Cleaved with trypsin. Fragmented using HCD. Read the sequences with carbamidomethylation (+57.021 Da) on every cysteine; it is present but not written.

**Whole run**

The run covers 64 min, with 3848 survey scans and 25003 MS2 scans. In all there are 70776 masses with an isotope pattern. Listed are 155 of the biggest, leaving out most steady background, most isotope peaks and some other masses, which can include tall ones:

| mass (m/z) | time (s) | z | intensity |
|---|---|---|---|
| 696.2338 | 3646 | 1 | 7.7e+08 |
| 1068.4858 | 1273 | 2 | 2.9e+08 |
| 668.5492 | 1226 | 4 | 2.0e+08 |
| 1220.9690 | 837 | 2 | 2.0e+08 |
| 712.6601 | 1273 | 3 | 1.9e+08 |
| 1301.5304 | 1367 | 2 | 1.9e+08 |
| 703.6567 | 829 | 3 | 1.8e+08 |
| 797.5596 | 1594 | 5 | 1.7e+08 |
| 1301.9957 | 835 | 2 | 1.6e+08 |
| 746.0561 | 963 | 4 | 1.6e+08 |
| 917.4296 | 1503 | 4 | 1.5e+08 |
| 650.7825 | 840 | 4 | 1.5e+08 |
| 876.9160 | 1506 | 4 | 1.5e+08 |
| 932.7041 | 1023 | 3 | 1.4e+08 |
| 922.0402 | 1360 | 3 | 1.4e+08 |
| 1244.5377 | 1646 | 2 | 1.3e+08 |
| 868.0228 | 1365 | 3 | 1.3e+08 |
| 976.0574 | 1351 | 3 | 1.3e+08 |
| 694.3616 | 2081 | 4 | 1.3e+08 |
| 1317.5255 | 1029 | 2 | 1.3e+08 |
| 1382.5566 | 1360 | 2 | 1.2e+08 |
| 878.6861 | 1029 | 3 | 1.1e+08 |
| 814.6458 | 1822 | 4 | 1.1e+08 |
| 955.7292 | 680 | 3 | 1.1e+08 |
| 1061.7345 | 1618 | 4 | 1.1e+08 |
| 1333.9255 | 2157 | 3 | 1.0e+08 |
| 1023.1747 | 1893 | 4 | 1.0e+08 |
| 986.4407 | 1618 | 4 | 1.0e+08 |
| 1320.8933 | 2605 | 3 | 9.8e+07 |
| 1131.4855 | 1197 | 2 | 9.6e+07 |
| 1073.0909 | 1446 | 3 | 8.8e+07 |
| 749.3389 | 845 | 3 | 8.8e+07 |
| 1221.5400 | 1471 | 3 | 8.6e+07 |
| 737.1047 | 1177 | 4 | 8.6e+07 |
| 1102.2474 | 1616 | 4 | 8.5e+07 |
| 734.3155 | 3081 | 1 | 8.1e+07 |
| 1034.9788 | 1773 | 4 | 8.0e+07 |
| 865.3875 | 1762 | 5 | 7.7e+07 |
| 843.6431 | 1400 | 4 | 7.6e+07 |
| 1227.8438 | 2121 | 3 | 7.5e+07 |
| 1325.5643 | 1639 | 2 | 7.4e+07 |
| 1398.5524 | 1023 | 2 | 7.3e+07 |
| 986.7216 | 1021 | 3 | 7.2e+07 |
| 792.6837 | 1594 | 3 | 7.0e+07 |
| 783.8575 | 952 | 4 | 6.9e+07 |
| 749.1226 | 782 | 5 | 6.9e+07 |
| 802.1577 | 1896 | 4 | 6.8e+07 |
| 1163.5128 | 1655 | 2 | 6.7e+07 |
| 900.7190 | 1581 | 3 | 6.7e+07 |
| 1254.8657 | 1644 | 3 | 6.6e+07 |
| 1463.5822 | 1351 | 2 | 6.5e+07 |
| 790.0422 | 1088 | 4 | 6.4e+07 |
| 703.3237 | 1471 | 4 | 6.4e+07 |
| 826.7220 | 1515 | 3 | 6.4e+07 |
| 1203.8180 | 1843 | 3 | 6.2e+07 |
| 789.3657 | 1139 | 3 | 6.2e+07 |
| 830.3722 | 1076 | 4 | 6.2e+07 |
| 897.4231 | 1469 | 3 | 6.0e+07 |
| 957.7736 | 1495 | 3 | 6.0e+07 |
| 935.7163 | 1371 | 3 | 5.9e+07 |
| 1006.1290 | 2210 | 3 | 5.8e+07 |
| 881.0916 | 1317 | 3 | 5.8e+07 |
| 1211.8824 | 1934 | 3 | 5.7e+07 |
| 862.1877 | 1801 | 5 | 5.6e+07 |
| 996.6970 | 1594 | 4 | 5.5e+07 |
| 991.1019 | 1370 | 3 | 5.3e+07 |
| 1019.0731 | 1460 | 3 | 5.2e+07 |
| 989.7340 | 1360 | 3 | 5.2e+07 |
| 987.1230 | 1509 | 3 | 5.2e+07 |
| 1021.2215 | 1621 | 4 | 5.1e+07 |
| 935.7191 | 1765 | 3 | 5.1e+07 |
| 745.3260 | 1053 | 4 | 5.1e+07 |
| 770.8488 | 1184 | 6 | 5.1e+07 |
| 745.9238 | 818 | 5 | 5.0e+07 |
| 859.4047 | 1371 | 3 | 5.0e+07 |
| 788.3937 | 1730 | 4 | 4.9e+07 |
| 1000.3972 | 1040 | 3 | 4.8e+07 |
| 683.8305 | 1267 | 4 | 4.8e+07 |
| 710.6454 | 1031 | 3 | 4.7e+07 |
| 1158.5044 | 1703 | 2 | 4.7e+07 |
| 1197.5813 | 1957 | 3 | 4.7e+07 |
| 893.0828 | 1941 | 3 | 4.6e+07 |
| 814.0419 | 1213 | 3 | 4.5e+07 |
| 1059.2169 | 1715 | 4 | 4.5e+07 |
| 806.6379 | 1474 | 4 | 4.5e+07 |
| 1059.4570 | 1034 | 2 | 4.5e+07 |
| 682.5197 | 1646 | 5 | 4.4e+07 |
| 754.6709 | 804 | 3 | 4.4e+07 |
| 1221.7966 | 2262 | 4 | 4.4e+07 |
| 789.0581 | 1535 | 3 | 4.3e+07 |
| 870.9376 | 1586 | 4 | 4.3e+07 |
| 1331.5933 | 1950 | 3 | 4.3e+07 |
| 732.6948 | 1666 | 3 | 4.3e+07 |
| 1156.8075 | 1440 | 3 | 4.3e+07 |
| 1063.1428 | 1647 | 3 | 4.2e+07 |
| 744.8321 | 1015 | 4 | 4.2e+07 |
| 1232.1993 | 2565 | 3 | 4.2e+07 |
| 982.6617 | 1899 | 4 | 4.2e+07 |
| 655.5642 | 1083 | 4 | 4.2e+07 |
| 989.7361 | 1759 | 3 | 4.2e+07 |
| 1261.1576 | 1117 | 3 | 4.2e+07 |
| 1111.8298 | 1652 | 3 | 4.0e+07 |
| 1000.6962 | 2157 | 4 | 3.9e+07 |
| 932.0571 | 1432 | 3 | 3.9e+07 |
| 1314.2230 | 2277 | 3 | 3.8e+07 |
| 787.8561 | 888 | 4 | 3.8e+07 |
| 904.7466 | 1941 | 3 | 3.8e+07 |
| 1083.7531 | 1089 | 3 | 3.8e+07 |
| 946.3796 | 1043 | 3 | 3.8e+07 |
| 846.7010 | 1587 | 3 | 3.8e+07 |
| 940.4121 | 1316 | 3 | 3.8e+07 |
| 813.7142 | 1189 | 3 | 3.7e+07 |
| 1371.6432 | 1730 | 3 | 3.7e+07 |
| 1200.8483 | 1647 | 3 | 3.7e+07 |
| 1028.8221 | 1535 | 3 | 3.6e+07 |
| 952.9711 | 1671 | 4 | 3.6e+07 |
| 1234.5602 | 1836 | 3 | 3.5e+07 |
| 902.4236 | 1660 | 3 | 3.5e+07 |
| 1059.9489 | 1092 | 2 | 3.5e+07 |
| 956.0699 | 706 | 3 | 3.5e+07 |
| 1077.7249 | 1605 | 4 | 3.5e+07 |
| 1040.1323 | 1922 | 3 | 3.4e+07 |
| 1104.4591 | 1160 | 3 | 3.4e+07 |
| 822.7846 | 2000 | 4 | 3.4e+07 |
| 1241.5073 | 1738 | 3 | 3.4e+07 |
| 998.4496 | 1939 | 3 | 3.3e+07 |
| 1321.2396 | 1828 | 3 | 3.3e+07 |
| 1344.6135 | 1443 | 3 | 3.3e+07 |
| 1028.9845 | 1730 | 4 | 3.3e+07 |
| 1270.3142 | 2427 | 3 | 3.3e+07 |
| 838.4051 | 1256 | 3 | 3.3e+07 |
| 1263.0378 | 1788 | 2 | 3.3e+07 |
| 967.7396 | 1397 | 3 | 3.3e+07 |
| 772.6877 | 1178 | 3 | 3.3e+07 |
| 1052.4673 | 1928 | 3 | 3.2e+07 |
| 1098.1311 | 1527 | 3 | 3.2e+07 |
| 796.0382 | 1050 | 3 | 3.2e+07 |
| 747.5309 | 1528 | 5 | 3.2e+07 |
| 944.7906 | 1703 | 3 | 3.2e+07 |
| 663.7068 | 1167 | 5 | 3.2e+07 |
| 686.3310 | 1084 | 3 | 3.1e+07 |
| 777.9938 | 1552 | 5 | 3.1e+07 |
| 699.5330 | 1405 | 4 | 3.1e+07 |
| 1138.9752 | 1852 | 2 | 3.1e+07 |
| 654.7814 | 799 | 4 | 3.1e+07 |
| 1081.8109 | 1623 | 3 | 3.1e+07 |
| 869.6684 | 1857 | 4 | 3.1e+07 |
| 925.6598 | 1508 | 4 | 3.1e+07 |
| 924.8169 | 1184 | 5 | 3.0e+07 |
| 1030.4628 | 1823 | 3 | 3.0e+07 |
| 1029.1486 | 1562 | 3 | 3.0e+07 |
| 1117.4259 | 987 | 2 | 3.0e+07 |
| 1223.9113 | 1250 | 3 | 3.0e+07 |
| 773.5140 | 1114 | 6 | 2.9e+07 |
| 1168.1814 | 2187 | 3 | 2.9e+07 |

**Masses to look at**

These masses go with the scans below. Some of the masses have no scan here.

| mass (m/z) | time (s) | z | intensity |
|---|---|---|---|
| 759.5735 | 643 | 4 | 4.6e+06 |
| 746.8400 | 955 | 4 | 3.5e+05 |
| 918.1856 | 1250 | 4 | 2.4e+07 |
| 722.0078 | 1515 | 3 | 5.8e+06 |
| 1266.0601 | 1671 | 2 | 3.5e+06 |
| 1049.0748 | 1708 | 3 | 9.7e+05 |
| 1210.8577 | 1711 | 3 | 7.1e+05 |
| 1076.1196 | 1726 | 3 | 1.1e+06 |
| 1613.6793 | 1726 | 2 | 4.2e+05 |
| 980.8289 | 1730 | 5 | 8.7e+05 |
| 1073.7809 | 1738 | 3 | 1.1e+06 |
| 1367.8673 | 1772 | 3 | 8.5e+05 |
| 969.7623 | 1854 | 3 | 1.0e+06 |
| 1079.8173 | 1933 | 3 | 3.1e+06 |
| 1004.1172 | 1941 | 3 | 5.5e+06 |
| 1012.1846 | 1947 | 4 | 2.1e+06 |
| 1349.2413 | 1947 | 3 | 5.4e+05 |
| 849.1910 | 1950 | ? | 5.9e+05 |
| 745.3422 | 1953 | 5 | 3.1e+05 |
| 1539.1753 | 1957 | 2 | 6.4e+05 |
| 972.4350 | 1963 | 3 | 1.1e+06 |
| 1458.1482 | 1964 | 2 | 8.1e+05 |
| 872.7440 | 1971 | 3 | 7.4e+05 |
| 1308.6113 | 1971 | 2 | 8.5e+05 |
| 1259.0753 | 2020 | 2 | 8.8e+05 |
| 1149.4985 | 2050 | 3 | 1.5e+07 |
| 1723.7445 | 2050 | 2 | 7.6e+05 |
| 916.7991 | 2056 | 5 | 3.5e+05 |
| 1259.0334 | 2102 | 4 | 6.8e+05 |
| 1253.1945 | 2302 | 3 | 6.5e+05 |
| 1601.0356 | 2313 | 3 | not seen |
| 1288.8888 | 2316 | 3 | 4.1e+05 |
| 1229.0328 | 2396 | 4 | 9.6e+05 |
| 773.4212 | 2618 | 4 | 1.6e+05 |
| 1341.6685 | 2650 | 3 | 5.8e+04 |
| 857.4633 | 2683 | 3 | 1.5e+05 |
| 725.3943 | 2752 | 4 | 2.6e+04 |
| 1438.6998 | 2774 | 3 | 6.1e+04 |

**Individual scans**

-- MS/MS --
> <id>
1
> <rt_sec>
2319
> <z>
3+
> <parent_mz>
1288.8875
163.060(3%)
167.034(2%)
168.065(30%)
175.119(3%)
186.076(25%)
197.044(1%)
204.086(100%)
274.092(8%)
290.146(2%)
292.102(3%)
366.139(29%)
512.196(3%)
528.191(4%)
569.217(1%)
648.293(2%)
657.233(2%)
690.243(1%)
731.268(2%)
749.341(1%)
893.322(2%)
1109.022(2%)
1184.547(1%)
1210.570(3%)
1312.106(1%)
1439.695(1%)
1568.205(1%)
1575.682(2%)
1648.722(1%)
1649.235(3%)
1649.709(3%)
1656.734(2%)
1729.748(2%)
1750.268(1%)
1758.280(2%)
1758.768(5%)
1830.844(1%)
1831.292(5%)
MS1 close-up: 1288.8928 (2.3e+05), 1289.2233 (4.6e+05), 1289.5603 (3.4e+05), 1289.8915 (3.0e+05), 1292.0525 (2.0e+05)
Interpreted peaks: nothing assigned
Ranking: no peptide assigned

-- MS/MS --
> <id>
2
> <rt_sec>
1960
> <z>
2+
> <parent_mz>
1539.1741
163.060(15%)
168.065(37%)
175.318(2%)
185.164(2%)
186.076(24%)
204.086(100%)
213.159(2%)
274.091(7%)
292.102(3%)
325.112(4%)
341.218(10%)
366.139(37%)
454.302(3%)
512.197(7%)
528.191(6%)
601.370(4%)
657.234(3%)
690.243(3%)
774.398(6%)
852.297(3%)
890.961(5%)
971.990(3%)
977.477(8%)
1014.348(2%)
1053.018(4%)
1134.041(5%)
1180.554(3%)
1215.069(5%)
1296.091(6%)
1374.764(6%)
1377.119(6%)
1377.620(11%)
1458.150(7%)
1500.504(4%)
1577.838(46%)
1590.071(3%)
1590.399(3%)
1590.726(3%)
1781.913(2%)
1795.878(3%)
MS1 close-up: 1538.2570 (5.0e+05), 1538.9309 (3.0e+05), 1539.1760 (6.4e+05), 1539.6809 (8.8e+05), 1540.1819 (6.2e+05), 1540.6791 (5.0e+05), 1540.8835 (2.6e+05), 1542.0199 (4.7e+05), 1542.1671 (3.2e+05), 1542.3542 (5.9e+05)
Interpreted peaks: 774.398: y7, 213.159: b2, 341.218: b3, 454.302: b4, 601.370: b5, 185.164: a2, 168.065: ox HexNAc-2H2O, 186.076: ox HexNAc-H2O, 204.086: ox HexNAc, 366.139: ox HexHexNAc, 528.191: ox Hex2HexNAc, 890.961: Y2(2+), 971.990: Y3(2+), 1053.018: Y4(2+), 1134.041: Y5(2+), 1374.764: Y0, 1577.838: Y1
Ranking:
1) LVQLFPNDTSLK plus an N-glycan near 1703 Da; its composition is open (0.90)

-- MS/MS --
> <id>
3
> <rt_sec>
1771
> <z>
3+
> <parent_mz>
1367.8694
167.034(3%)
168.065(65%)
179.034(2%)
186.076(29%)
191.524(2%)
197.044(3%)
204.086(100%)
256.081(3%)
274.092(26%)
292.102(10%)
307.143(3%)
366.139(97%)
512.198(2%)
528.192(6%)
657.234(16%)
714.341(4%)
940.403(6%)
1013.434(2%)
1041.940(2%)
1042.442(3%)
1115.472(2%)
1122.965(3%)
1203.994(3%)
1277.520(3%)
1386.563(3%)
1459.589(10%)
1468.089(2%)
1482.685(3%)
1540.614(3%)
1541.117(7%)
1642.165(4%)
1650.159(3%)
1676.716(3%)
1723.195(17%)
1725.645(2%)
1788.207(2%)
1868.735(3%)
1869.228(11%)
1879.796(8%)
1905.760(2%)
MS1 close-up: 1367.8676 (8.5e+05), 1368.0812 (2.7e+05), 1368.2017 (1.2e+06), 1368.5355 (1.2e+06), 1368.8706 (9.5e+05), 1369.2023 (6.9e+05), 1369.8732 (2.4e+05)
Interpreted peaks: nothing assigned
Ranking: no reliable match

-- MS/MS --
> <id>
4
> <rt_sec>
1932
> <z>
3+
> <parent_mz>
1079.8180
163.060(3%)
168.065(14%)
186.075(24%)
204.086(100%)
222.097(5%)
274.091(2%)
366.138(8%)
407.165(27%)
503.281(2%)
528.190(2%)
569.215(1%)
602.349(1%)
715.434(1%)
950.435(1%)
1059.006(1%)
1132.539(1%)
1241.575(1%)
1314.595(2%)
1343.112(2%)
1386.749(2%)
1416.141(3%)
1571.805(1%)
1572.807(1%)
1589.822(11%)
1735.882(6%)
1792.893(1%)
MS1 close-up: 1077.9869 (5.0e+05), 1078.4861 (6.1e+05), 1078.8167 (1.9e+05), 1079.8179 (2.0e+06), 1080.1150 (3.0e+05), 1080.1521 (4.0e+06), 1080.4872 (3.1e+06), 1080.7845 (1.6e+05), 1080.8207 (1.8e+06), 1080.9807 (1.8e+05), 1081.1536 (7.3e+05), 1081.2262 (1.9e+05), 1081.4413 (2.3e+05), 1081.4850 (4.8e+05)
Interpreted peaks: 503.281: y4, 602.349: y5, 715.434: y6, 168.065: ox HexNAc-2H2O, 186.075: ox HexNAc-H2O, 204.086: ox HexNAc, 366.138: ox HexHexNAc, 528.190: ox Hex2HexNAc, 1059.006: Y4(2+), 1386.749: Y0, 1589.822: Y1, 1735.882: Y1+Fuc, 1792.893: Y2
Ranking:
1) EVN(HexNAc6Hex3Fuc1)DTLLVNELK (0.90)

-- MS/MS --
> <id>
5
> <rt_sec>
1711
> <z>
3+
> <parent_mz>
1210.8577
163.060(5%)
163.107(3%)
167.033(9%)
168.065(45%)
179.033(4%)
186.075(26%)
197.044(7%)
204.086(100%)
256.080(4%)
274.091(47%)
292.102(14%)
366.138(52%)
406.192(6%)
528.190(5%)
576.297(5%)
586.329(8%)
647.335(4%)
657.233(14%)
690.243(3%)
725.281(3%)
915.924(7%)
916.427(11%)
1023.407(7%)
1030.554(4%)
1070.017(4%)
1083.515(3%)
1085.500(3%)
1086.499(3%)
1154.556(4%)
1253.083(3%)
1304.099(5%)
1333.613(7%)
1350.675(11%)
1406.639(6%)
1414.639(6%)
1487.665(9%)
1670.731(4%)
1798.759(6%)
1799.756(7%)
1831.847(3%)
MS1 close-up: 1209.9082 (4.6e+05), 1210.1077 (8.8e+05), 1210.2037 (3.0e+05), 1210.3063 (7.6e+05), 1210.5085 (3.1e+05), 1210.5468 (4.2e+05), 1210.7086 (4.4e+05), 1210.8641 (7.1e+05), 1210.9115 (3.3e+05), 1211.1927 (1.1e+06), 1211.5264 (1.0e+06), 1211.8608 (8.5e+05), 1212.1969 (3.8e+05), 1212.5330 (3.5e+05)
Interpreted peaks: 586.329: y5, 1083.515: y9, 1154.556: y10, 1350.675: y12, 1333.613: b12-17, 168.065: ox HexNAc-2H2O, 186.075: ox HexNAc-H2O, 204.086: ox HexNAc, 274.091: ox NeuAc-H2O, 292.102: ox NeuAc, 366.138: ox HexHexNAc, 528.190: ox Hex2HexNAc, 657.233: ox HexHexNAcNeuAc, 1070.017: Y1(2+), 1414.639: Y5(2+)
Ranking:
1) LN(HexNAc3Hex4Fuc1NeuAc1)QTEPVAGNYYPVNTR (0.90)

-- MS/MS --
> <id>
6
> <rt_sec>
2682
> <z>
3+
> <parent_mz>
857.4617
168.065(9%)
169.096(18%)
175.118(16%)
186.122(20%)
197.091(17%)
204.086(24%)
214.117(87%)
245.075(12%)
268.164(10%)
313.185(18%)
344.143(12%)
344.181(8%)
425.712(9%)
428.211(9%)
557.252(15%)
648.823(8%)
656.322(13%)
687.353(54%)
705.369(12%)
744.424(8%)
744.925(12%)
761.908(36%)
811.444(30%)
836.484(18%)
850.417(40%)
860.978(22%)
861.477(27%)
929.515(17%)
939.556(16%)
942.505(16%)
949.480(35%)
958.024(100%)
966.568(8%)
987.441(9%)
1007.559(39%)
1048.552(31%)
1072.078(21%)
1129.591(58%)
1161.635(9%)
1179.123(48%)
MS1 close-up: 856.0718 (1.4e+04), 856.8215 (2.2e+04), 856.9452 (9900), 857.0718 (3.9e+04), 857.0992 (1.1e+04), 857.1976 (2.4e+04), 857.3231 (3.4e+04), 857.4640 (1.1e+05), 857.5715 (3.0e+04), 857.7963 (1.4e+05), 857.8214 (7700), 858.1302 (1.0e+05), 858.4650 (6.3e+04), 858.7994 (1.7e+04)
Interpreted peaks: 175.118: y1, 687.353: y5, 344.181: y5(2+), 850.417: y6, 425.712: y6(2+), 949.480: y7, 1048.552: y8, 1161.635: y9, 744.424: y12(2+), 836.484: y14(2+), 929.515: y16(2+), 958.024: y17(2+), 1007.559: y18(2+), 1072.078: y19(2+), 1129.591: y20(2+), 1179.123: y21(2+), 214.117: b2, 313.185: b3, 428.211: b4, 557.252: b5, 656.322: b6, 648.823: b13(2+), 705.369: b14(2+), 761.908: b15(2+), 811.444: b16(2+), 860.978: b17(2+), 942.505: b18(2+), 197.091: b2-17, 186.122: a2, 245.075: internal DE, 344.143: internal VDE, 744.925: y12(2+)+i, 861.477: b17(2+)+i
Ranking:
1) VNVDEVGGEALGRLLVVYPWTQR (0.99)

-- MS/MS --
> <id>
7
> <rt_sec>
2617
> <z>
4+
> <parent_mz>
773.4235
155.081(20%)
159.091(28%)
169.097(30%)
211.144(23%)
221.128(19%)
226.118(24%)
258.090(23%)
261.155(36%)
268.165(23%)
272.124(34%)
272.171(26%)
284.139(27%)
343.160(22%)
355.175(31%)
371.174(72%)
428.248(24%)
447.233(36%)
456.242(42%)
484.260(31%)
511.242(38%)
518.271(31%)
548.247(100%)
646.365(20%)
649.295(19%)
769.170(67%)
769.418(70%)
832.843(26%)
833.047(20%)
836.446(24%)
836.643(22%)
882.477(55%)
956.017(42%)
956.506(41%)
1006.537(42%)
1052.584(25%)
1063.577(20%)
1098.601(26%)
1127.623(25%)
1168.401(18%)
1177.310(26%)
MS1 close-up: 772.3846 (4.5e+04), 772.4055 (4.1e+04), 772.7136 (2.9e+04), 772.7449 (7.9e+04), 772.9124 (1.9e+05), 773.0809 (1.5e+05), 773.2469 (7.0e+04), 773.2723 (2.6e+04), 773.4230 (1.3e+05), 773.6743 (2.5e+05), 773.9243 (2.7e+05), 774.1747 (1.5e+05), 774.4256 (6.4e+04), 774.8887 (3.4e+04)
Interpreted peaks: 261.155: y3, 447.233: y4, 518.271: y5, 646.365: y6, 882.477: y17(2+), 956.017: y18(2+), 1006.537: y19(2+), 1098.601: y21(2+), 258.090: b2, 371.174: b3, 484.260: b4, 769.170: precursor-17(4+), 355.175: internal PWA, 159.091: imm(W), 769.418: precursor-17(4+)+i
Ranking:
1) CPLLKPWALTFSYGRALQASALKAWGGK (0.90)

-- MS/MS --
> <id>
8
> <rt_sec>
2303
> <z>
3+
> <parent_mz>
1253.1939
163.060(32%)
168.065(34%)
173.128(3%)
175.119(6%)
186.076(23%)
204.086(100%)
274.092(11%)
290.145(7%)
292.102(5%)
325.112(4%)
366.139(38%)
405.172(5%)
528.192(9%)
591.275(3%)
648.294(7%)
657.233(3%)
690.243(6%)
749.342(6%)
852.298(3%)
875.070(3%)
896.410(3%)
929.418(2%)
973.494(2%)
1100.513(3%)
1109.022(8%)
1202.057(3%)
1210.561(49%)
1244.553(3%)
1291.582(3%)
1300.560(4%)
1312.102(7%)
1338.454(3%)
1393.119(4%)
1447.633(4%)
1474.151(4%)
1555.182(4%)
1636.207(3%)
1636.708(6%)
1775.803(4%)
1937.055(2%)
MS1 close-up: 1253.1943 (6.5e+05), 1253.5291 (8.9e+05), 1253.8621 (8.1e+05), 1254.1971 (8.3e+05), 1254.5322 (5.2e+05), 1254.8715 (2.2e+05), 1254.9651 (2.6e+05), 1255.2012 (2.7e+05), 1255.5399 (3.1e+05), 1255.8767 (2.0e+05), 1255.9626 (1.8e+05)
Interpreted peaks: 175.119: y1, 290.145: y2, 405.172: y3, 591.275: y5, 648.294: y6, 749.342: y7, 896.410: y8, 1244.553: y11, 973.494: b11, 173.128: a2, 168.065: ox HexNAc-2H2O, 186.076: ox HexNAc-H2O, 204.086: ox HexNAc, 366.139: ox HexHexNAc, 528.192: ox Hex2HexNAc, 875.070: Y2(3+), 1109.022: Y0(2+), 1210.561: Y1(2+), 1312.102: Y2(2+), 1393.119: Y3(2+), 1474.151: Y4(2+), 1555.182: Y5(2+)
Ranking:
1) SLGSGGSVSQLFSNFTGSVDDR with an N-glycan of about 1541 Da, composition not settled (0.90)

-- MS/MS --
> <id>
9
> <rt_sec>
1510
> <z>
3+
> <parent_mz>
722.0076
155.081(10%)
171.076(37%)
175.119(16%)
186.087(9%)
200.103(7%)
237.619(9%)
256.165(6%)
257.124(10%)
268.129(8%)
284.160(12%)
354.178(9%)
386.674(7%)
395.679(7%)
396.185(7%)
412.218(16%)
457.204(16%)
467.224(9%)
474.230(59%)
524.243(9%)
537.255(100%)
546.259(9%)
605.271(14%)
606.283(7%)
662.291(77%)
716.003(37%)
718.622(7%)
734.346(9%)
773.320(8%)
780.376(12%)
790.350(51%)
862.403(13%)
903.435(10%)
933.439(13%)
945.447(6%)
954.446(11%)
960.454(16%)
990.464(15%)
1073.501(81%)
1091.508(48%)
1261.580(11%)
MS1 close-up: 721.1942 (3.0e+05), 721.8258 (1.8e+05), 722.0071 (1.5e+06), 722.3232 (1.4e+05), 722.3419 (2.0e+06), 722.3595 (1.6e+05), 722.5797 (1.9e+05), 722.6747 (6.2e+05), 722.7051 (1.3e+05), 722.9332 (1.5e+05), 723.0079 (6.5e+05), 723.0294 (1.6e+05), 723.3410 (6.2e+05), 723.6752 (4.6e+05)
Interpreted peaks: nothing assigned
Ranking: not identified

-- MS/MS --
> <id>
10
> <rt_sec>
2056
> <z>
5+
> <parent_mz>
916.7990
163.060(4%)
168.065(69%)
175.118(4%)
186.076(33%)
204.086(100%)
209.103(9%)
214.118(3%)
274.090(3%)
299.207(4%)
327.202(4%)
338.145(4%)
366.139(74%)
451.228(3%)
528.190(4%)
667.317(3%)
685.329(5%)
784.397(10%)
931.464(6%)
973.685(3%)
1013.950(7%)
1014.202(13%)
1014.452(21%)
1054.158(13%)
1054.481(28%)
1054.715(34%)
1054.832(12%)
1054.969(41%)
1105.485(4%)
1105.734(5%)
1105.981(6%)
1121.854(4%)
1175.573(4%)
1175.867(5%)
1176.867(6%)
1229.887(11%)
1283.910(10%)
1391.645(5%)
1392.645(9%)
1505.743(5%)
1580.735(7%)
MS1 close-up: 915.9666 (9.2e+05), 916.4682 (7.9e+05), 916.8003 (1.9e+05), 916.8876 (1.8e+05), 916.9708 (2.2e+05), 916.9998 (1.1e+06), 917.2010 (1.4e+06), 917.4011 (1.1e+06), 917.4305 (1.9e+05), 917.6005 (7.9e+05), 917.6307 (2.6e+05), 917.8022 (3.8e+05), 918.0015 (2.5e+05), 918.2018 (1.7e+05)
Interpreted peaks: 175.118: y1, 209.103: b2, 338.145: b3, 451.228: b4, 685.329: b6, 784.397: b7, 931.464: b8, 667.317: b6-18, 168.065: ox HexNAc-2H2O, 186.076: ox HexNAc-H2O, 204.086: ox HexNAc, 366.139: ox HexHexNAc, 528.190: ox Hex2HexNAc, 1054.158: Y1(3+), 1121.854: Y2(3+), 1175.867: Y3(3+), 1229.887: Y4(3+), 1283.910: Y5(3+), 1580.735: Y1(2+)
Ranking:
1) HAELSFVFLTDGVTGN(HexNAc4Hex5)DSLHESAHSMR (0.90)

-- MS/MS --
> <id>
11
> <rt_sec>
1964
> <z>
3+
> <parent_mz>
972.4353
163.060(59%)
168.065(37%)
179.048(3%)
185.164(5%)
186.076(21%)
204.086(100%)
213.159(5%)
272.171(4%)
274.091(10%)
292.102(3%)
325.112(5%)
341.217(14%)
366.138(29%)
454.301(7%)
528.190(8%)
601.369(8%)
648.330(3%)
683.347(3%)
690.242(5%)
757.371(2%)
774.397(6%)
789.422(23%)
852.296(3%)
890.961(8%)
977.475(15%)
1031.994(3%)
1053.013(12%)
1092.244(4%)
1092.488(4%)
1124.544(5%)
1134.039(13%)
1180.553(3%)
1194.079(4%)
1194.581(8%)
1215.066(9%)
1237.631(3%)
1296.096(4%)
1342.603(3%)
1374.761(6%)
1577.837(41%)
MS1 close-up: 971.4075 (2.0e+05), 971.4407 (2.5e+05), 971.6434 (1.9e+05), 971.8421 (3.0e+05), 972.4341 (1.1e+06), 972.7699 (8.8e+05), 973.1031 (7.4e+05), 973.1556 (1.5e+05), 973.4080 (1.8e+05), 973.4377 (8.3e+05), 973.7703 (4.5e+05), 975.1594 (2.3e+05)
Interpreted peaks: 774.397: y7, 213.159: b2, 341.217: b3, 454.301: b4, 601.369: b5, 757.371: y7-17, 185.164: a2, 168.065: ox HexNAc-2H2O, 186.076: ox HexNAc-H2O, 204.086: ox HexNAc, 366.138: ox HexHexNAc, 528.190: ox Hex2HexNAc, 648.330: Y3(3+), 789.422: Y1(2+), 890.961: Y2(2+), 1053.013: Y4(2+), 1134.039: Y5(2+), 1374.761: Y0, 1577.837: Y1
Ranking:
1) LVQLFPNDTSLK carrying about 1541 Da of N-glycan of unsettled composition (0.90)

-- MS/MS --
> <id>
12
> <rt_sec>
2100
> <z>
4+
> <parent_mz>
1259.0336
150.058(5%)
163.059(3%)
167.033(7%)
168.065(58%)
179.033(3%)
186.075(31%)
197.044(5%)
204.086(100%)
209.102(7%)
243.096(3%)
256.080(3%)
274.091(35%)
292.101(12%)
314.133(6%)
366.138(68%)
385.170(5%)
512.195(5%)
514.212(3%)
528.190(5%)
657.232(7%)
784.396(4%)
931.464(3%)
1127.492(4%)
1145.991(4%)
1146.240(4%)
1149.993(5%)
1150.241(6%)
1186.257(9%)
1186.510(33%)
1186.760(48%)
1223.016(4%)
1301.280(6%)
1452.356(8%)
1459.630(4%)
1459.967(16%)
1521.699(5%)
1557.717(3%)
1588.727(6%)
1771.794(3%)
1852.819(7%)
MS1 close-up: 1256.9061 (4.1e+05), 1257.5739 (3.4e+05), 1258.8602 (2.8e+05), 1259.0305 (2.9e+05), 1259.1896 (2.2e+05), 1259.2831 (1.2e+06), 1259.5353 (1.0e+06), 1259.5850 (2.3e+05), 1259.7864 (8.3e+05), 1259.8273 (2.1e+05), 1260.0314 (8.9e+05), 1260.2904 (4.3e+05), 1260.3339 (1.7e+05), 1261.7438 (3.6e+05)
Interpreted peaks: nothing assigned
Ranking: unassigned

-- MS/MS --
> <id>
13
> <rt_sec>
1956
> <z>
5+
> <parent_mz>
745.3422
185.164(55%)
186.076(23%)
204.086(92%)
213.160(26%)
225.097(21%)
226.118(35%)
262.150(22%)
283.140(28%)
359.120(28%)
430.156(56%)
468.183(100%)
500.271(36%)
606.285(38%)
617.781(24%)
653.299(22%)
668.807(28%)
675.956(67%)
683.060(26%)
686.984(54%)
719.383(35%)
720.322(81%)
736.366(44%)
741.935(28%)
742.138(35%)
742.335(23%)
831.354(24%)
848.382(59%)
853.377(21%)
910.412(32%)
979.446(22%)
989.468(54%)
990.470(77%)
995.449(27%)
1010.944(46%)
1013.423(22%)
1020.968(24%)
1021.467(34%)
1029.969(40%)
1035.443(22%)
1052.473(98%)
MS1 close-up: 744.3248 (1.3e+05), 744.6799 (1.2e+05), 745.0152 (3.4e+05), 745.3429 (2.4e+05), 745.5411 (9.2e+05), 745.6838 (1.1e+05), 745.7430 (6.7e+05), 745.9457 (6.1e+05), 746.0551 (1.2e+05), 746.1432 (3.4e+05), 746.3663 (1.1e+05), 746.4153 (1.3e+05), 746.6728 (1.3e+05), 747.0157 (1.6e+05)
Interpreted peaks: 262.150: y2, 606.285: y5, 720.322: y6, 848.382: y7, 995.449: y8, 1052.473: y9, 225.097: b2, 468.183: b4, 979.446: b17(2+), 653.299: b17(3+), 1029.969: b18(2+), 686.984: b18(3+), 853.377: b23(3+), 831.354: y7-17, 1035.443: y9-17, 1020.968: b18-18(2+), 741.935: precursor-17(5+), 226.118: internal PQ, 283.140: internal PQG, 742.138: precursor-17(5+)+i, 742.335: precursor-17(5+)+2i, 1021.467: b18-18(2+)+i
Ranking:
1) HSQDPGTHVVSHFVNWETPQGCGLGFQNSEQSR (0.90)

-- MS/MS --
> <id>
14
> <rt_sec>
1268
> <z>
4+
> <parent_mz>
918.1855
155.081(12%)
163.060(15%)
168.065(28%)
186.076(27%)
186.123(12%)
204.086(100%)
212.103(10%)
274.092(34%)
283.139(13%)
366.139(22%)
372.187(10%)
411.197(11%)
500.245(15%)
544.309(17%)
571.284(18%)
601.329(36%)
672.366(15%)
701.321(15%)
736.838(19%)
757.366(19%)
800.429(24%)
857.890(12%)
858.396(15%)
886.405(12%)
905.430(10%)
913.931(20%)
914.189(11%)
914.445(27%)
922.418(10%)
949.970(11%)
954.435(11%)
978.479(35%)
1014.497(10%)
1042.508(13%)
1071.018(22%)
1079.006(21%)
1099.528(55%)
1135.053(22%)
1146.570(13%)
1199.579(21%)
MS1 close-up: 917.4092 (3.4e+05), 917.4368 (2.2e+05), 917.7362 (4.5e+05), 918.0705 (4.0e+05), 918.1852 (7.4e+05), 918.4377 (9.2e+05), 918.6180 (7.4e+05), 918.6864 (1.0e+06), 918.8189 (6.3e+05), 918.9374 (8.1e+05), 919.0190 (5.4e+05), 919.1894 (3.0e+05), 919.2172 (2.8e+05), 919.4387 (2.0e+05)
Interpreted peaks: nothing assigned
Ranking: no confident match

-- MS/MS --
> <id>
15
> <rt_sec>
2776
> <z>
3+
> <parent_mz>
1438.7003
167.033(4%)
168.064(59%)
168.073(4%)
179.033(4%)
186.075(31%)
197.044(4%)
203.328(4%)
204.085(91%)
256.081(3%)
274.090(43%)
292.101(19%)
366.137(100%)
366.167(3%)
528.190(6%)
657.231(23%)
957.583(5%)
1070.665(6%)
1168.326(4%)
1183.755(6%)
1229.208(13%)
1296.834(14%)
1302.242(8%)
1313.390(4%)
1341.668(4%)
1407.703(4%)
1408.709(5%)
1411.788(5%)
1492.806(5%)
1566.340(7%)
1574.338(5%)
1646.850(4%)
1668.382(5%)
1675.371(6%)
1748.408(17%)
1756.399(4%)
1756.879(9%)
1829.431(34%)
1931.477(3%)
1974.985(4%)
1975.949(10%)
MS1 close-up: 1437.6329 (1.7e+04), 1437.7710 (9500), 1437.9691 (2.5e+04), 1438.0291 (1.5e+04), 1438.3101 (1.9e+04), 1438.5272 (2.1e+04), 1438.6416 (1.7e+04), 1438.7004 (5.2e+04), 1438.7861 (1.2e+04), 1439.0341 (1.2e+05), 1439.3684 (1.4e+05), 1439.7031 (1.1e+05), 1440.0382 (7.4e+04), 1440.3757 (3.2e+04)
Interpreted peaks: nothing assigned
Ranking: no confident match

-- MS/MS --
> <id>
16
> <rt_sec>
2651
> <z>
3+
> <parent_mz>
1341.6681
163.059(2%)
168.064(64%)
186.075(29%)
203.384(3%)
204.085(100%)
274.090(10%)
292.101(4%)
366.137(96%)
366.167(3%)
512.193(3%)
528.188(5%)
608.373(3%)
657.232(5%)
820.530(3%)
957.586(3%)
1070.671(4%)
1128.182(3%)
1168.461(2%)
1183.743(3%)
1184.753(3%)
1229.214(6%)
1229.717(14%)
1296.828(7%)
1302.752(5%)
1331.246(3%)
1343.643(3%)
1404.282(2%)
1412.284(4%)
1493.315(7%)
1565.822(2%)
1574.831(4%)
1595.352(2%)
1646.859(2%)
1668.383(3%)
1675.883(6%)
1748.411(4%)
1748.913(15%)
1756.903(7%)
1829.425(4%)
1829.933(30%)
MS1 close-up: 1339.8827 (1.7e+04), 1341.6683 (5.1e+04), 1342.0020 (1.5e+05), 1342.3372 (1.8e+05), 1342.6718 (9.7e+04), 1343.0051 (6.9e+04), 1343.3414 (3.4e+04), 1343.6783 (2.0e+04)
Interpreted peaks: nothing assigned
Ranking: unknown

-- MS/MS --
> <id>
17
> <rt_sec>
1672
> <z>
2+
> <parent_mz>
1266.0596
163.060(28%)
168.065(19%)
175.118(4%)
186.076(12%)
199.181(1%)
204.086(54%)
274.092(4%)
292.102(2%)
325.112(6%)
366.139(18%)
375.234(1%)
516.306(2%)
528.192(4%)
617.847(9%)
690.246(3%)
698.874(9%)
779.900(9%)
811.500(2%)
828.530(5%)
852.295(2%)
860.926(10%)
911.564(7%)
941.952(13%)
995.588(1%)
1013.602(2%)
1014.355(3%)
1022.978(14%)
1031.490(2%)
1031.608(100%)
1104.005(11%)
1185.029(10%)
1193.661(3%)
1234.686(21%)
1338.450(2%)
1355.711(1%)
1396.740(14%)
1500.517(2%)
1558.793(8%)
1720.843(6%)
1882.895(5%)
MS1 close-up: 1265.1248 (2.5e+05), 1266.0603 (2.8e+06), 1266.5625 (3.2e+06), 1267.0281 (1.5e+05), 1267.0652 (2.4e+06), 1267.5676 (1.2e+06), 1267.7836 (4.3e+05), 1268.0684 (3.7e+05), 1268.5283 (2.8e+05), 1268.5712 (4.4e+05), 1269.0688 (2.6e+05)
Interpreted peaks: 175.118: y1, 375.234: y3, 199.181: a2, 168.065: ox HexNAc-2H2O, 186.076: ox HexNAc-H2O, 204.086: ox HexNAc, 366.139: ox HexHexNAc, 516.306: Y1(2+), 528.192: ox Hex2HexNAc, 617.847: Y2(2+), 698.874: Y3(2+), 779.900: Y4(2+), 828.530: Y0, 860.926: Y5(2+), 1031.608: Y1, 1234.686: Y2, 1396.740: Y3, 1558.793: Y4, 1720.843: Y5
Ranking:
1) LLNLTVR with an N-glycan of about 1703 Da, composition not settled (0.90)

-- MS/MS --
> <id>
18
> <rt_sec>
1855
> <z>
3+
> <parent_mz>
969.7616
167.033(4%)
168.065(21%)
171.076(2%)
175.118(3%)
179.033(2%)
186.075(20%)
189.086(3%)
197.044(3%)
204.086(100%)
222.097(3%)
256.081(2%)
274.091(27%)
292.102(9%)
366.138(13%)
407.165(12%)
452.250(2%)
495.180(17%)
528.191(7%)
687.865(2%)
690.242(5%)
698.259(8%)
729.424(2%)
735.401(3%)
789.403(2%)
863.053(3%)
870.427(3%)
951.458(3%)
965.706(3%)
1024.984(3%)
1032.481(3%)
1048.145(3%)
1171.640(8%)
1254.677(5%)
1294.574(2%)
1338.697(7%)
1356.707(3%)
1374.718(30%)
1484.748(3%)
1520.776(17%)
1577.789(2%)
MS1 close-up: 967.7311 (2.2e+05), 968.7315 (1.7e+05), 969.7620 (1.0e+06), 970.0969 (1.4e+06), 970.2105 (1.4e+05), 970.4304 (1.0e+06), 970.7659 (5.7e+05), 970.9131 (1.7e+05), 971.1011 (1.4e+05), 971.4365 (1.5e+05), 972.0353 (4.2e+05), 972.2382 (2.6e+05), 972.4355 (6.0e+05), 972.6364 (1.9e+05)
Interpreted peaks: 175.118: y1, 729.424: y6, 168.065: ox HexNAc-2H2O, 186.075: ox HexNAc-H2O, 204.086: ox HexNAc, 274.091: ox NeuAc-H2O, 292.102: ox NeuAc, 366.138: ox HexHexNAc, 528.191: ox Hex2HexNAc, 687.865: Y1(2+), 789.403: Y2(2+), 870.427: Y3(2+), 951.458: Y4(2+), 1032.481: Y5(2+), 1171.640: Y0, 1374.718: Y1, 1520.776: Y1+Fuc, 1577.789: Y2
Ranking:
1) N(HexNAc4Hex3Fuc1NeuAc1)NTIVNELVR (0.90)

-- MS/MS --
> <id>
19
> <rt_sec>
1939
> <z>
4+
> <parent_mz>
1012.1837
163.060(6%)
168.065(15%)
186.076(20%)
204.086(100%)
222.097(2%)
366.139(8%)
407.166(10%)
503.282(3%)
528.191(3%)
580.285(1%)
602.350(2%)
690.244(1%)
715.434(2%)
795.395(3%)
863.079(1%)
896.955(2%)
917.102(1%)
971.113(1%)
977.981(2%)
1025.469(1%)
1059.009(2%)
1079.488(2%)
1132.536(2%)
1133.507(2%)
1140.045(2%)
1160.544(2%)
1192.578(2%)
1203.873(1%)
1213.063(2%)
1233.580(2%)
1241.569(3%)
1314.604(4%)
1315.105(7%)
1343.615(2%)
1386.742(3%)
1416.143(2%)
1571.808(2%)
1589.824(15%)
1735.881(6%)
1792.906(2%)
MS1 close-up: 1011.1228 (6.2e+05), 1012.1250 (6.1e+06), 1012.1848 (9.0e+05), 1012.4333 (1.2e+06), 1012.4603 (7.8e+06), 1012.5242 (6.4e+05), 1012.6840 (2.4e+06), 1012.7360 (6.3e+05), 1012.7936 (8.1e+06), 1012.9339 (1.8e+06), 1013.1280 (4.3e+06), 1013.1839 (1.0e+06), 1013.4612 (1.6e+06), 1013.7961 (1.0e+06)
Interpreted peaks: 503.282: y4, 602.350: y5, 715.434: y6, 168.065: ox HexNAc-2H2O, 186.076: ox HexNAc-H2O, 204.086: ox HexNAc, 366.139: ox HexHexNAc, 528.191: ox Hex2HexNAc, 896.955: Y2(2+), 977.981: Y3(2+), 1059.009: Y4(2+), 1140.045: Y5(2+), 1386.742: Y0, 1589.824: Y1, 1735.881: Y1+Fuc, 1792.906: Y2
Ranking:
1) EVNDTLLVNELK carrying about 2659 Da of N-glycan of unsettled composition (0.90)

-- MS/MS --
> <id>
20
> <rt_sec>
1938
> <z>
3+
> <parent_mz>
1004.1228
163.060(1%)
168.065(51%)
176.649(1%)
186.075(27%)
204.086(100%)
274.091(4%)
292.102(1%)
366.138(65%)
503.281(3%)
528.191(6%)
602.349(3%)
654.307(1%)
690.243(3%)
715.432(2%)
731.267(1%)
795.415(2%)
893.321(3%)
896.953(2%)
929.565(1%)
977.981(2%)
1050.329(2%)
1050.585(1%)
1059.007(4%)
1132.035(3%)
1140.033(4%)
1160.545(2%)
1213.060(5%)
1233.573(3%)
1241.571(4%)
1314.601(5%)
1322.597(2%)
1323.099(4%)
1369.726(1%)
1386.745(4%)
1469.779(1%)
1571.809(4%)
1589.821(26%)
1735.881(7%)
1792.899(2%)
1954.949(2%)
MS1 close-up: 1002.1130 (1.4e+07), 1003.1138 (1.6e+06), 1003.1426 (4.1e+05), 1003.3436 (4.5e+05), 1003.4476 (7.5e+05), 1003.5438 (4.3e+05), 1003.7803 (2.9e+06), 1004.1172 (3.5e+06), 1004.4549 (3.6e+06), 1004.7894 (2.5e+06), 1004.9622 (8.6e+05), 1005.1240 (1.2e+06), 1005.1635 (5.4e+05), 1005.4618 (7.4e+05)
Interpreted peaks: 503.281: y4, 602.349: y5, 715.432: y6, 929.565: y8, 654.307: b6-18, 168.065: ox HexNAc-2H2O, 186.075: ox HexNAc-H2O, 204.086: ox HexNAc, 366.138: ox HexHexNAc, 528.191: ox Hex2HexNAc, 795.415: Y1(2+), 896.953: Y2(2+), 977.981: Y3(2+), 1059.007: Y4(2+), 1140.033: Y5(2+), 1386.745: Y0, 1589.821: Y1, 1792.899: Y2, 1954.949: Y3
Ranking:
1) EVNDTLLVNELK plus an N-glycan near 1623 Da; its composition is open, taking the precursor as the M+1 isotope peak (0.90)

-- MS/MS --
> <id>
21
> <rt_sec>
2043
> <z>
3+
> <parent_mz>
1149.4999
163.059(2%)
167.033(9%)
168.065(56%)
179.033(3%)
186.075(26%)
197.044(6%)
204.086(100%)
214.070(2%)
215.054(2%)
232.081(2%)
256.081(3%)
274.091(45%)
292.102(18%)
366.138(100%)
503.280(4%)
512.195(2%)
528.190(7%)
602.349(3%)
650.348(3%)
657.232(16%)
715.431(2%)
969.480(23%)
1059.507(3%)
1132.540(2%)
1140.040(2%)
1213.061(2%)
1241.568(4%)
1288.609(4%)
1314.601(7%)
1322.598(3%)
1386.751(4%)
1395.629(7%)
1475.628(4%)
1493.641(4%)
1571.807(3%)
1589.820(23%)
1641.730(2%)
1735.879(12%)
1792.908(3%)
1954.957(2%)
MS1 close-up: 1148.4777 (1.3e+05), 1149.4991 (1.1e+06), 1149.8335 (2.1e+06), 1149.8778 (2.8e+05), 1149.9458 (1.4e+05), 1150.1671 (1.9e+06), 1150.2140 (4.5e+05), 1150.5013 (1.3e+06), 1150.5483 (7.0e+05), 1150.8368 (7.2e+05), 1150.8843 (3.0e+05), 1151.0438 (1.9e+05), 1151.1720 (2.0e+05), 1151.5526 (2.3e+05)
Interpreted peaks: 503.280: y4, 602.349: y5, 715.431: y6, 168.065: ox HexNAc-2H2O, 186.075: ox HexNAc-H2O, 204.086: ox HexNAc, 274.091: ox NeuAc-H2O, 292.102: ox NeuAc, 366.138: ox HexHexNAc, 512.195: ox HexHexNAcFuc, 528.190: ox Hex2HexNAc, 657.232: ox HexHexNAcNeuAc, 1140.040: Y5(2+), 1386.751: Y0, 1589.820: Y1, 1735.879: Y1+Fuc, 1792.908: Y2, 1954.957: Y3
Ranking:
1) EVN(HexNAc4Hex5Fuc1NeuAc1)DTLLVNELK (0.90)

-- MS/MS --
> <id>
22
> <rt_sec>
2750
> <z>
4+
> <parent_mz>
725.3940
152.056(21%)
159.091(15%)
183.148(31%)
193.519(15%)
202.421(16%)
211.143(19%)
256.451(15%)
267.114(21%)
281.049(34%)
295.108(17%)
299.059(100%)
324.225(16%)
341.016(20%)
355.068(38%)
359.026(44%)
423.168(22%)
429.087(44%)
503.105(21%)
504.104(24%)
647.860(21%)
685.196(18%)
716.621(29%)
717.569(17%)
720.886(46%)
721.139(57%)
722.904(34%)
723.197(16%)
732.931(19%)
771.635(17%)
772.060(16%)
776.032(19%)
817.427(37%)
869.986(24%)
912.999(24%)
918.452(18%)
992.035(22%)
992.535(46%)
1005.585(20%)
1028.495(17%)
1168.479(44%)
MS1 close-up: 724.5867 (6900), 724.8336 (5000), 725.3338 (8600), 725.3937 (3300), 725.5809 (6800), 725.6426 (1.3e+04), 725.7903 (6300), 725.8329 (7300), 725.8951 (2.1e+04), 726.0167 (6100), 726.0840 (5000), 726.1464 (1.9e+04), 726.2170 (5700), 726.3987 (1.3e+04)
Interpreted peaks: 1005.585: y9, 912.999: y17(2+), 992.035: y19(2+), 295.108: b2, 423.168: b3, 817.427: b7, 267.114: a2, 720.886: precursor-18(4+), 721.139: precursor-17(4+), 324.225: internal PLL, 992.535: y19(2+)+i
Ranking:
1) MYQPLLAVGTSNGSVLVYHLTSGLLHK (0.60)

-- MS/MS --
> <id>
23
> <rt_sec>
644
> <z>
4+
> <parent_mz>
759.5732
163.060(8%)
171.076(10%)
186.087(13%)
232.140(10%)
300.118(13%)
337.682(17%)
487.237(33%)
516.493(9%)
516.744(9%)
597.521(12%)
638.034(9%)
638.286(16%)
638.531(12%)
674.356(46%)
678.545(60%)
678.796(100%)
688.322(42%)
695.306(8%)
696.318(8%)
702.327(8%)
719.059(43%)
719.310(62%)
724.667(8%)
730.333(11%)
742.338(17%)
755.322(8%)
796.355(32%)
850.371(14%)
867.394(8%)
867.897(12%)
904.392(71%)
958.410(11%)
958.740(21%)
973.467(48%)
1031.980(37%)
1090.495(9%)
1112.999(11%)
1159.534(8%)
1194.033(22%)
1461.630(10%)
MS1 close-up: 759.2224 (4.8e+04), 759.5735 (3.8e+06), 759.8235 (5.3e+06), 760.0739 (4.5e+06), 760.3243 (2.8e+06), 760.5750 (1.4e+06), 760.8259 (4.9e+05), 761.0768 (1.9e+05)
Interpreted peaks: nothing assigned
Ranking: no confident match

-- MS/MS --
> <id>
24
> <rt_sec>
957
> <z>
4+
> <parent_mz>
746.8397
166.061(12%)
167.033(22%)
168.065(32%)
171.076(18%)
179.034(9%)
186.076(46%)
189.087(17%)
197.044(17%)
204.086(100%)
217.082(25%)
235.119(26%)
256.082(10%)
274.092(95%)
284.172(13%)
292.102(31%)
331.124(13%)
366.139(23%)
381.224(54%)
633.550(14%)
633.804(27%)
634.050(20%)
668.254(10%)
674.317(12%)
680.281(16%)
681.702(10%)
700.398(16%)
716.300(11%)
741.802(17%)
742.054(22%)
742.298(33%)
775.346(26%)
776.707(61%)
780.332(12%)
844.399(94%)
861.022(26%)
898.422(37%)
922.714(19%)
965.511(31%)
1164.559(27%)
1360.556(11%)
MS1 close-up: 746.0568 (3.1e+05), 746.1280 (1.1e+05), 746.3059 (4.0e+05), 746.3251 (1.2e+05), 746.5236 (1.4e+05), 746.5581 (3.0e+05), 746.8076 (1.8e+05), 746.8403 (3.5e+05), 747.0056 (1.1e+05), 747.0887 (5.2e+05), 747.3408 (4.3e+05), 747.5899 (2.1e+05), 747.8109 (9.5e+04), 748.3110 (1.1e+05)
Interpreted peaks: nothing assigned
Ranking: no peptide assigned

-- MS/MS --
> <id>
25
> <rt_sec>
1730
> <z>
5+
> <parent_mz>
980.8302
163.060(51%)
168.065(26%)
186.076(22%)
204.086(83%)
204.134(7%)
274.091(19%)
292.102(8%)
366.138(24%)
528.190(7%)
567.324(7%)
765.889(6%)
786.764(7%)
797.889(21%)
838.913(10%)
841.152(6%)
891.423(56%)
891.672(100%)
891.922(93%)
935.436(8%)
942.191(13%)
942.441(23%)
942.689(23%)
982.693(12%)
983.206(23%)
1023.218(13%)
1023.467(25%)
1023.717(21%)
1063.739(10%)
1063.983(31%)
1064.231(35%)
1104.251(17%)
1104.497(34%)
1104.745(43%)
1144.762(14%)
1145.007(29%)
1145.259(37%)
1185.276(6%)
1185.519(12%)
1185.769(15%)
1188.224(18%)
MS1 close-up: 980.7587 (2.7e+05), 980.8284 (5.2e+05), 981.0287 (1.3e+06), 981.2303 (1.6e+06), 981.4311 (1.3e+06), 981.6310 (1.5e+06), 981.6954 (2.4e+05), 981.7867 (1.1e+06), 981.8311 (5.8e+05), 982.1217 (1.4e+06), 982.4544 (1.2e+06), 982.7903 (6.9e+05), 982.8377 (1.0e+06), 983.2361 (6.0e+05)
Interpreted peaks: nothing assigned
Ranking: no peptide assigned

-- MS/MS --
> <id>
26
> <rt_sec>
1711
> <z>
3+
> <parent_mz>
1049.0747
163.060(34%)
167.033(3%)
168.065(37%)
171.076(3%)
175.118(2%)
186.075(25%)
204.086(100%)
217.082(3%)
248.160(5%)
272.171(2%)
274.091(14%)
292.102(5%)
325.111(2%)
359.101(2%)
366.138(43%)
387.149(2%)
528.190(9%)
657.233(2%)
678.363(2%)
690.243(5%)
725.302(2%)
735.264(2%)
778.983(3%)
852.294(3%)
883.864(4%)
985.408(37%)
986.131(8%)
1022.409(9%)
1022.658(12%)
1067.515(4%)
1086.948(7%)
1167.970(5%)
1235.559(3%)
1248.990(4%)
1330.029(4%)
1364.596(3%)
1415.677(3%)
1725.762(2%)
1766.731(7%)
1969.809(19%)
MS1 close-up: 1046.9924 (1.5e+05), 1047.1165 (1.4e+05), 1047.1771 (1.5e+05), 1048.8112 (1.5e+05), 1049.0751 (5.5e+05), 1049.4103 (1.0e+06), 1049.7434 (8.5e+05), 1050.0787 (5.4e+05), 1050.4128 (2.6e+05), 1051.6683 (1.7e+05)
Interpreted peaks: 248.160: y2, 217.082: b2, 735.264: b6, 359.101: b3-18, 168.065: ox HexNAc-2H2O, 186.075: ox HexNAc-H2O, 204.086: ox HexNAc, 366.138: ox HexHexNAc, 528.190: ox Hex2HexNAc, 778.983: Y3(3+), 883.864: Y0(2+), 985.408: Y1(2+), 1086.948: Y2(2+), 1167.970: Y3(2+), 1248.990: Y4(2+), 1330.029: Y5(2+), 1766.731: Y0, 1969.809: Y1
Ranking:
1) DTCTQECSYFNITK carrying about 1378 Da of N-glycan of unsettled composition (0.90)

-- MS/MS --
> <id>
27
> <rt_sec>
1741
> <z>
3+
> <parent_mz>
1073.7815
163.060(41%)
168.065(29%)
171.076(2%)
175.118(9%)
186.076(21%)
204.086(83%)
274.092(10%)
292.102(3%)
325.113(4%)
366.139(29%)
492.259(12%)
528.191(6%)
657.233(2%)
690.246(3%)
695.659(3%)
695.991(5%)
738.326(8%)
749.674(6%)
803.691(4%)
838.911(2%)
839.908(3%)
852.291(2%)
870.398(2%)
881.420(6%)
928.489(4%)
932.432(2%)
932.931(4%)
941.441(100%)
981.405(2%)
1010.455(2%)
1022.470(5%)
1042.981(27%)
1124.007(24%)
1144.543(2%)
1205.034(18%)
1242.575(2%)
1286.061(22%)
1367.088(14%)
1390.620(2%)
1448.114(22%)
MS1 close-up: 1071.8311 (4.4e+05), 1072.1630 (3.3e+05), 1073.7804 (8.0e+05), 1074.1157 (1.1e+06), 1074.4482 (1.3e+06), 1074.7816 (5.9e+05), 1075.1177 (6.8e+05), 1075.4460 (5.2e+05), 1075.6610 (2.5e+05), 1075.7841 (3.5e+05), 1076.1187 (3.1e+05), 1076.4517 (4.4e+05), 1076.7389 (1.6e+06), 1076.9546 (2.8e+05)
Interpreted peaks: 175.118: y1, 492.259: y4, 738.326: y6, 981.405: y8, 1390.620: y12-18, 168.065: ox HexNAc-2H2O, 186.076: ox HexNAc-H2O, 204.086: ox HexNAc, 366.139: ox HexHexNAc, 528.191: ox Hex2HexNAc, 695.659: Y2(3+), 749.674: Y3(3+), 803.691: Y4(3+), 839.908: Y0(2+), 941.441: Y1(2+), 1042.981: Y2(2+), 1124.007: Y3(2+), 1205.034: Y4(2+), 1286.061: Y5(2+), 695.991: Y2(3+)+i
Ranking:
1) RNQSLVQDMDSMVR plus an N-glycan near 1541 Da; its composition is open (0.90)

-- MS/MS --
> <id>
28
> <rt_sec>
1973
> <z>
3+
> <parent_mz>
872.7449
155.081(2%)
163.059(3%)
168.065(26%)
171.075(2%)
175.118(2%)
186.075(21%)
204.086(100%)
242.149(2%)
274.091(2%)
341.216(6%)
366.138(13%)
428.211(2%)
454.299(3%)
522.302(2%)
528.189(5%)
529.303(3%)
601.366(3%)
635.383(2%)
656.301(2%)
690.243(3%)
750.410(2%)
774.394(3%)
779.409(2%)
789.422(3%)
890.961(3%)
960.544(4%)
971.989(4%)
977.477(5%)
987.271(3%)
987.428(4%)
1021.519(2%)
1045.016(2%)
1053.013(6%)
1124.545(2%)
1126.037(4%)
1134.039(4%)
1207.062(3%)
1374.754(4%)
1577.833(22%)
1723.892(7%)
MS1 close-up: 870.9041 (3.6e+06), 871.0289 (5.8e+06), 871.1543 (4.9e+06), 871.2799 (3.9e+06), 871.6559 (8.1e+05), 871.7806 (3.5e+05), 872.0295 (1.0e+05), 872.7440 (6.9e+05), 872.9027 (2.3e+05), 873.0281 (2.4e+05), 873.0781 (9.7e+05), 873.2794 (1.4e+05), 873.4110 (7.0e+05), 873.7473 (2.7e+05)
Interpreted peaks: 774.394: y7, 341.216: b3, 454.299: b4, 601.366: b5, 168.065: ox HexNAc-2H2O, 186.075: ox HexNAc-H2O, 204.086: ox HexNAc, 366.138: ox HexHexNAc, 528.189: ox Hex2HexNAc, 789.422: Y1(2+), 890.961: Y2(2+), 971.989: Y3(2+), 1053.013: Y4(2+), 1134.039: Y5(2+), 1374.754: Y0, 1577.833: Y1, 1723.892: Y1+Fuc, 242.149: internal QL
Ranking:
1) LVQLFPN(HexNAc3Hex3Fuc1)DTSLK (0.90)

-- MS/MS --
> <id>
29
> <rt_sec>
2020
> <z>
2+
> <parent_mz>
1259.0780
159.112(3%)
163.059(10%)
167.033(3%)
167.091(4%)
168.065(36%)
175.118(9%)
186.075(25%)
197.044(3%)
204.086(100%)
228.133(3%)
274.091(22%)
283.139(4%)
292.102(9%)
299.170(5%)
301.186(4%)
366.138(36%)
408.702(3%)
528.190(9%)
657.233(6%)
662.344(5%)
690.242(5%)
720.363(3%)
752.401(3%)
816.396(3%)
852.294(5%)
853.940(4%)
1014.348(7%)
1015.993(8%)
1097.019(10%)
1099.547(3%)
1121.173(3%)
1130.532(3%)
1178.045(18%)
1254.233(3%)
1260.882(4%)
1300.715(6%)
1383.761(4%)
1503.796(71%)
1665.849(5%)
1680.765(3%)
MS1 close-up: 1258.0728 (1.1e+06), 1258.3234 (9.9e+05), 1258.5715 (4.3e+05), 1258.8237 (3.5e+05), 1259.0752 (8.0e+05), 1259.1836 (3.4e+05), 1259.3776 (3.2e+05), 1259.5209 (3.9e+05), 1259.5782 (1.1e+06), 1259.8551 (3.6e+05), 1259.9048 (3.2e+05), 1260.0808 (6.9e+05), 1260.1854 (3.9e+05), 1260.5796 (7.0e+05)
Interpreted peaks: 175.118: y1, 662.344: y6, 228.133: b2, 299.170: b3, 168.065: ox HexNAc-2H2O, 186.075: ox HexNAc-H2O, 204.086: ox HexNAc, 366.138: ox HexHexNAc, 528.190: ox Hex2HexNAc, 752.401: Y1(2+), 853.940: Y2(2+), 1015.993: Y4(2+), 1097.019: Y5(2+), 1300.715: Y0, 1503.796: Y1
Ranking:
1) LNAINITSALDR carrying about 1216 Da of N-glycan of unsettled composition (0.90)

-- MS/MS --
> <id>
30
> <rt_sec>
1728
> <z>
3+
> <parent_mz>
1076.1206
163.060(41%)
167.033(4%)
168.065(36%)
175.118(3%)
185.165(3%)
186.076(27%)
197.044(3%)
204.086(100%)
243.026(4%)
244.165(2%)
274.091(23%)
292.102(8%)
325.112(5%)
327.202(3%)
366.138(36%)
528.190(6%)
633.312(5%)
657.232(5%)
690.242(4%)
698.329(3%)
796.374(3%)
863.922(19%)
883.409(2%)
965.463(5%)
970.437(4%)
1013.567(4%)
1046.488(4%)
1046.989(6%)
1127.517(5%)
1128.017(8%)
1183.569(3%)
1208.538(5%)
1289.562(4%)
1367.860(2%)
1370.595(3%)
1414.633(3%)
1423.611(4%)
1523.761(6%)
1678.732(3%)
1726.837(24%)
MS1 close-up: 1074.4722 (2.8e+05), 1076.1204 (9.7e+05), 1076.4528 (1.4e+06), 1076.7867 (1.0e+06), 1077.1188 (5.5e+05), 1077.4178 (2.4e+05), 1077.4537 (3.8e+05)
Interpreted peaks: 175.118: y1, 633.312: y6, 796.374: y7, 883.409: y8, 970.437: y9, 327.202: b3, 185.165: a2, 168.065: ox HexNAc-2H2O, 186.076: ox HexNAc-H2O, 204.086: ox HexNAc, 366.138: ox HexHexNAc, 528.190: ox Hex2HexNAc, 863.922: Y1(2+), 965.463: Y2(2+), 1046.488: Y3(2+), 1127.517: Y4(2+), 1208.538: Y5(2+), 1523.761: Y0, 1726.837: Y1, 1046.989: Y3(2+)+i, 1128.017: Y4(2+)+i
Ranking:
1) LVNLNSSYGLCAGR with an N-glycan of about 1703 Da, composition not settled (0.90)

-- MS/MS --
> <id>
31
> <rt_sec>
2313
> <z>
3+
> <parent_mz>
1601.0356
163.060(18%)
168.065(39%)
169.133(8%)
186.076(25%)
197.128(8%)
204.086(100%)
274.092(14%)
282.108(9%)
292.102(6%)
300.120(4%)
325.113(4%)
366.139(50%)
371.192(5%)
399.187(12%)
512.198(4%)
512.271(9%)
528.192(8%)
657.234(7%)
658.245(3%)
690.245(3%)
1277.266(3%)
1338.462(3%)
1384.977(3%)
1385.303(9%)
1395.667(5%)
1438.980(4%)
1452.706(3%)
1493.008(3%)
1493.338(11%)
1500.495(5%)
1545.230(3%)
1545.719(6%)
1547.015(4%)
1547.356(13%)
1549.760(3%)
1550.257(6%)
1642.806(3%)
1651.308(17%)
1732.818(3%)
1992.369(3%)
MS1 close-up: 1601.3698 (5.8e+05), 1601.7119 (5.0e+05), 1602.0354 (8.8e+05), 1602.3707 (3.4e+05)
Interpreted peaks: nothing assigned
Ranking: no confident match

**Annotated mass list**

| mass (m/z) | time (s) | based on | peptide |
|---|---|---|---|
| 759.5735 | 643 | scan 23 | no label |
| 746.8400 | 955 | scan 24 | no label |
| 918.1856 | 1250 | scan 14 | no label |
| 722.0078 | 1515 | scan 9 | no label |
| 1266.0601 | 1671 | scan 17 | LLNLTVR carrying about 1703 Da of N-glycan of unsettled composition |
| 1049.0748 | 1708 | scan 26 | DTCTQECSYFNITK carrying about 1378 Da of N-glycan of unsettled composition |
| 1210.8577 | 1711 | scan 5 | LN(HexNAc3Hex4Fuc1NeuAc1)QTEPVAGNYYPVNTR |
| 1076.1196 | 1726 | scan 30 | LVNLNSSYGLCAGR, glycosylated (about 1703 Da of glycan, composition uncertain) |
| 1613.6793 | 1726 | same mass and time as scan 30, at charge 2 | LVNLNSSYGLCAGR plus an N-glycan near 1703 Da; its composition is open |
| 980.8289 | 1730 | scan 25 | no label |
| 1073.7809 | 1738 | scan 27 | RNQSLVQDMDSMVR, glycosylated (about 1541 Da of glycan, composition uncertain) |
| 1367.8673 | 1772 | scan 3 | no label |
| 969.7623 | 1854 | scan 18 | N(HexNAc4Hex3Fuc1NeuAc1)NTIVNELVR |
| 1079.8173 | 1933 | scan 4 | EVN(HexNAc6Hex3Fuc1)DTLLVNELK |
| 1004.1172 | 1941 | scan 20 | EVNDTLLVNELK, glycosylated (about 1623 Da of glycan, composition uncertain), taking the precursor as the M+1 isotope peak |
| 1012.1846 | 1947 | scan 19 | EVNDTLLVNELK plus an N-glycan near 2659 Da; its composition is open |
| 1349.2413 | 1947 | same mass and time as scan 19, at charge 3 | EVNDTLLVNELK, glycosylated (about 2659 Da of glycan, composition uncertain) |
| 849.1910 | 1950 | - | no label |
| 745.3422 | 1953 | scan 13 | HSQDPGTHVVSHFVNWETPQGCGLGFQNSEQSR |
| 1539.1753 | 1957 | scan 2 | LVQLFPNDTSLK with an N-glycan of about 1703 Da, composition not settled |
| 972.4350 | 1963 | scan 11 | LVQLFPNDTSLK, glycosylated (about 1541 Da of glycan, composition uncertain) |
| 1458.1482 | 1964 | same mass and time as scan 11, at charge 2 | LVQLFPNDTSLK carrying about 1541 Da of N-glycan of unsettled composition |
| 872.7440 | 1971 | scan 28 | LVQLFPN(HexNAc3Hex3Fuc1)DTSLK |
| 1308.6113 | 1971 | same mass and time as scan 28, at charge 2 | LVQLFPN(HexNAc3Hex3Fuc1)DTSLK |
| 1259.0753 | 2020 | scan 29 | LNAINITSALDR plus an N-glycan near 1216 Da; its composition is open |
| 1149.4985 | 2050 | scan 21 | EVN(HexNAc4Hex5Fuc1NeuAc1)DTLLVNELK |
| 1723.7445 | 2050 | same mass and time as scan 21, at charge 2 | EVN(HexNAc4Hex5Fuc1NeuAc1)DTLLVNELK |
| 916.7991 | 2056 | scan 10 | HAELSFVFLTDGVTGN(HexNAc4Hex5)DSLHESAHSMR |
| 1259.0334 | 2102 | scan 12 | no label |
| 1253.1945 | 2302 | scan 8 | SLGSGGSVSQLFSNFTGSVDDR with an N-glycan of about 1541 Da, composition not settled |
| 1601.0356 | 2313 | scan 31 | no label |
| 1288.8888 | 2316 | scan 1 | no label |
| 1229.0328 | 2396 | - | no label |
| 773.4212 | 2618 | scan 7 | CPLLKPWALTFSYGRALQASALKAWGGK |
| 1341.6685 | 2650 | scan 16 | no label |
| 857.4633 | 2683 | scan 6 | VNVDEVGGEALGRLLVVYPWTQR |
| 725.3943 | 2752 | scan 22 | MYQPLLAVGTSNGSVLVYHLTSGLLHK (uncertain) |
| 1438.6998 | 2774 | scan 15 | no label |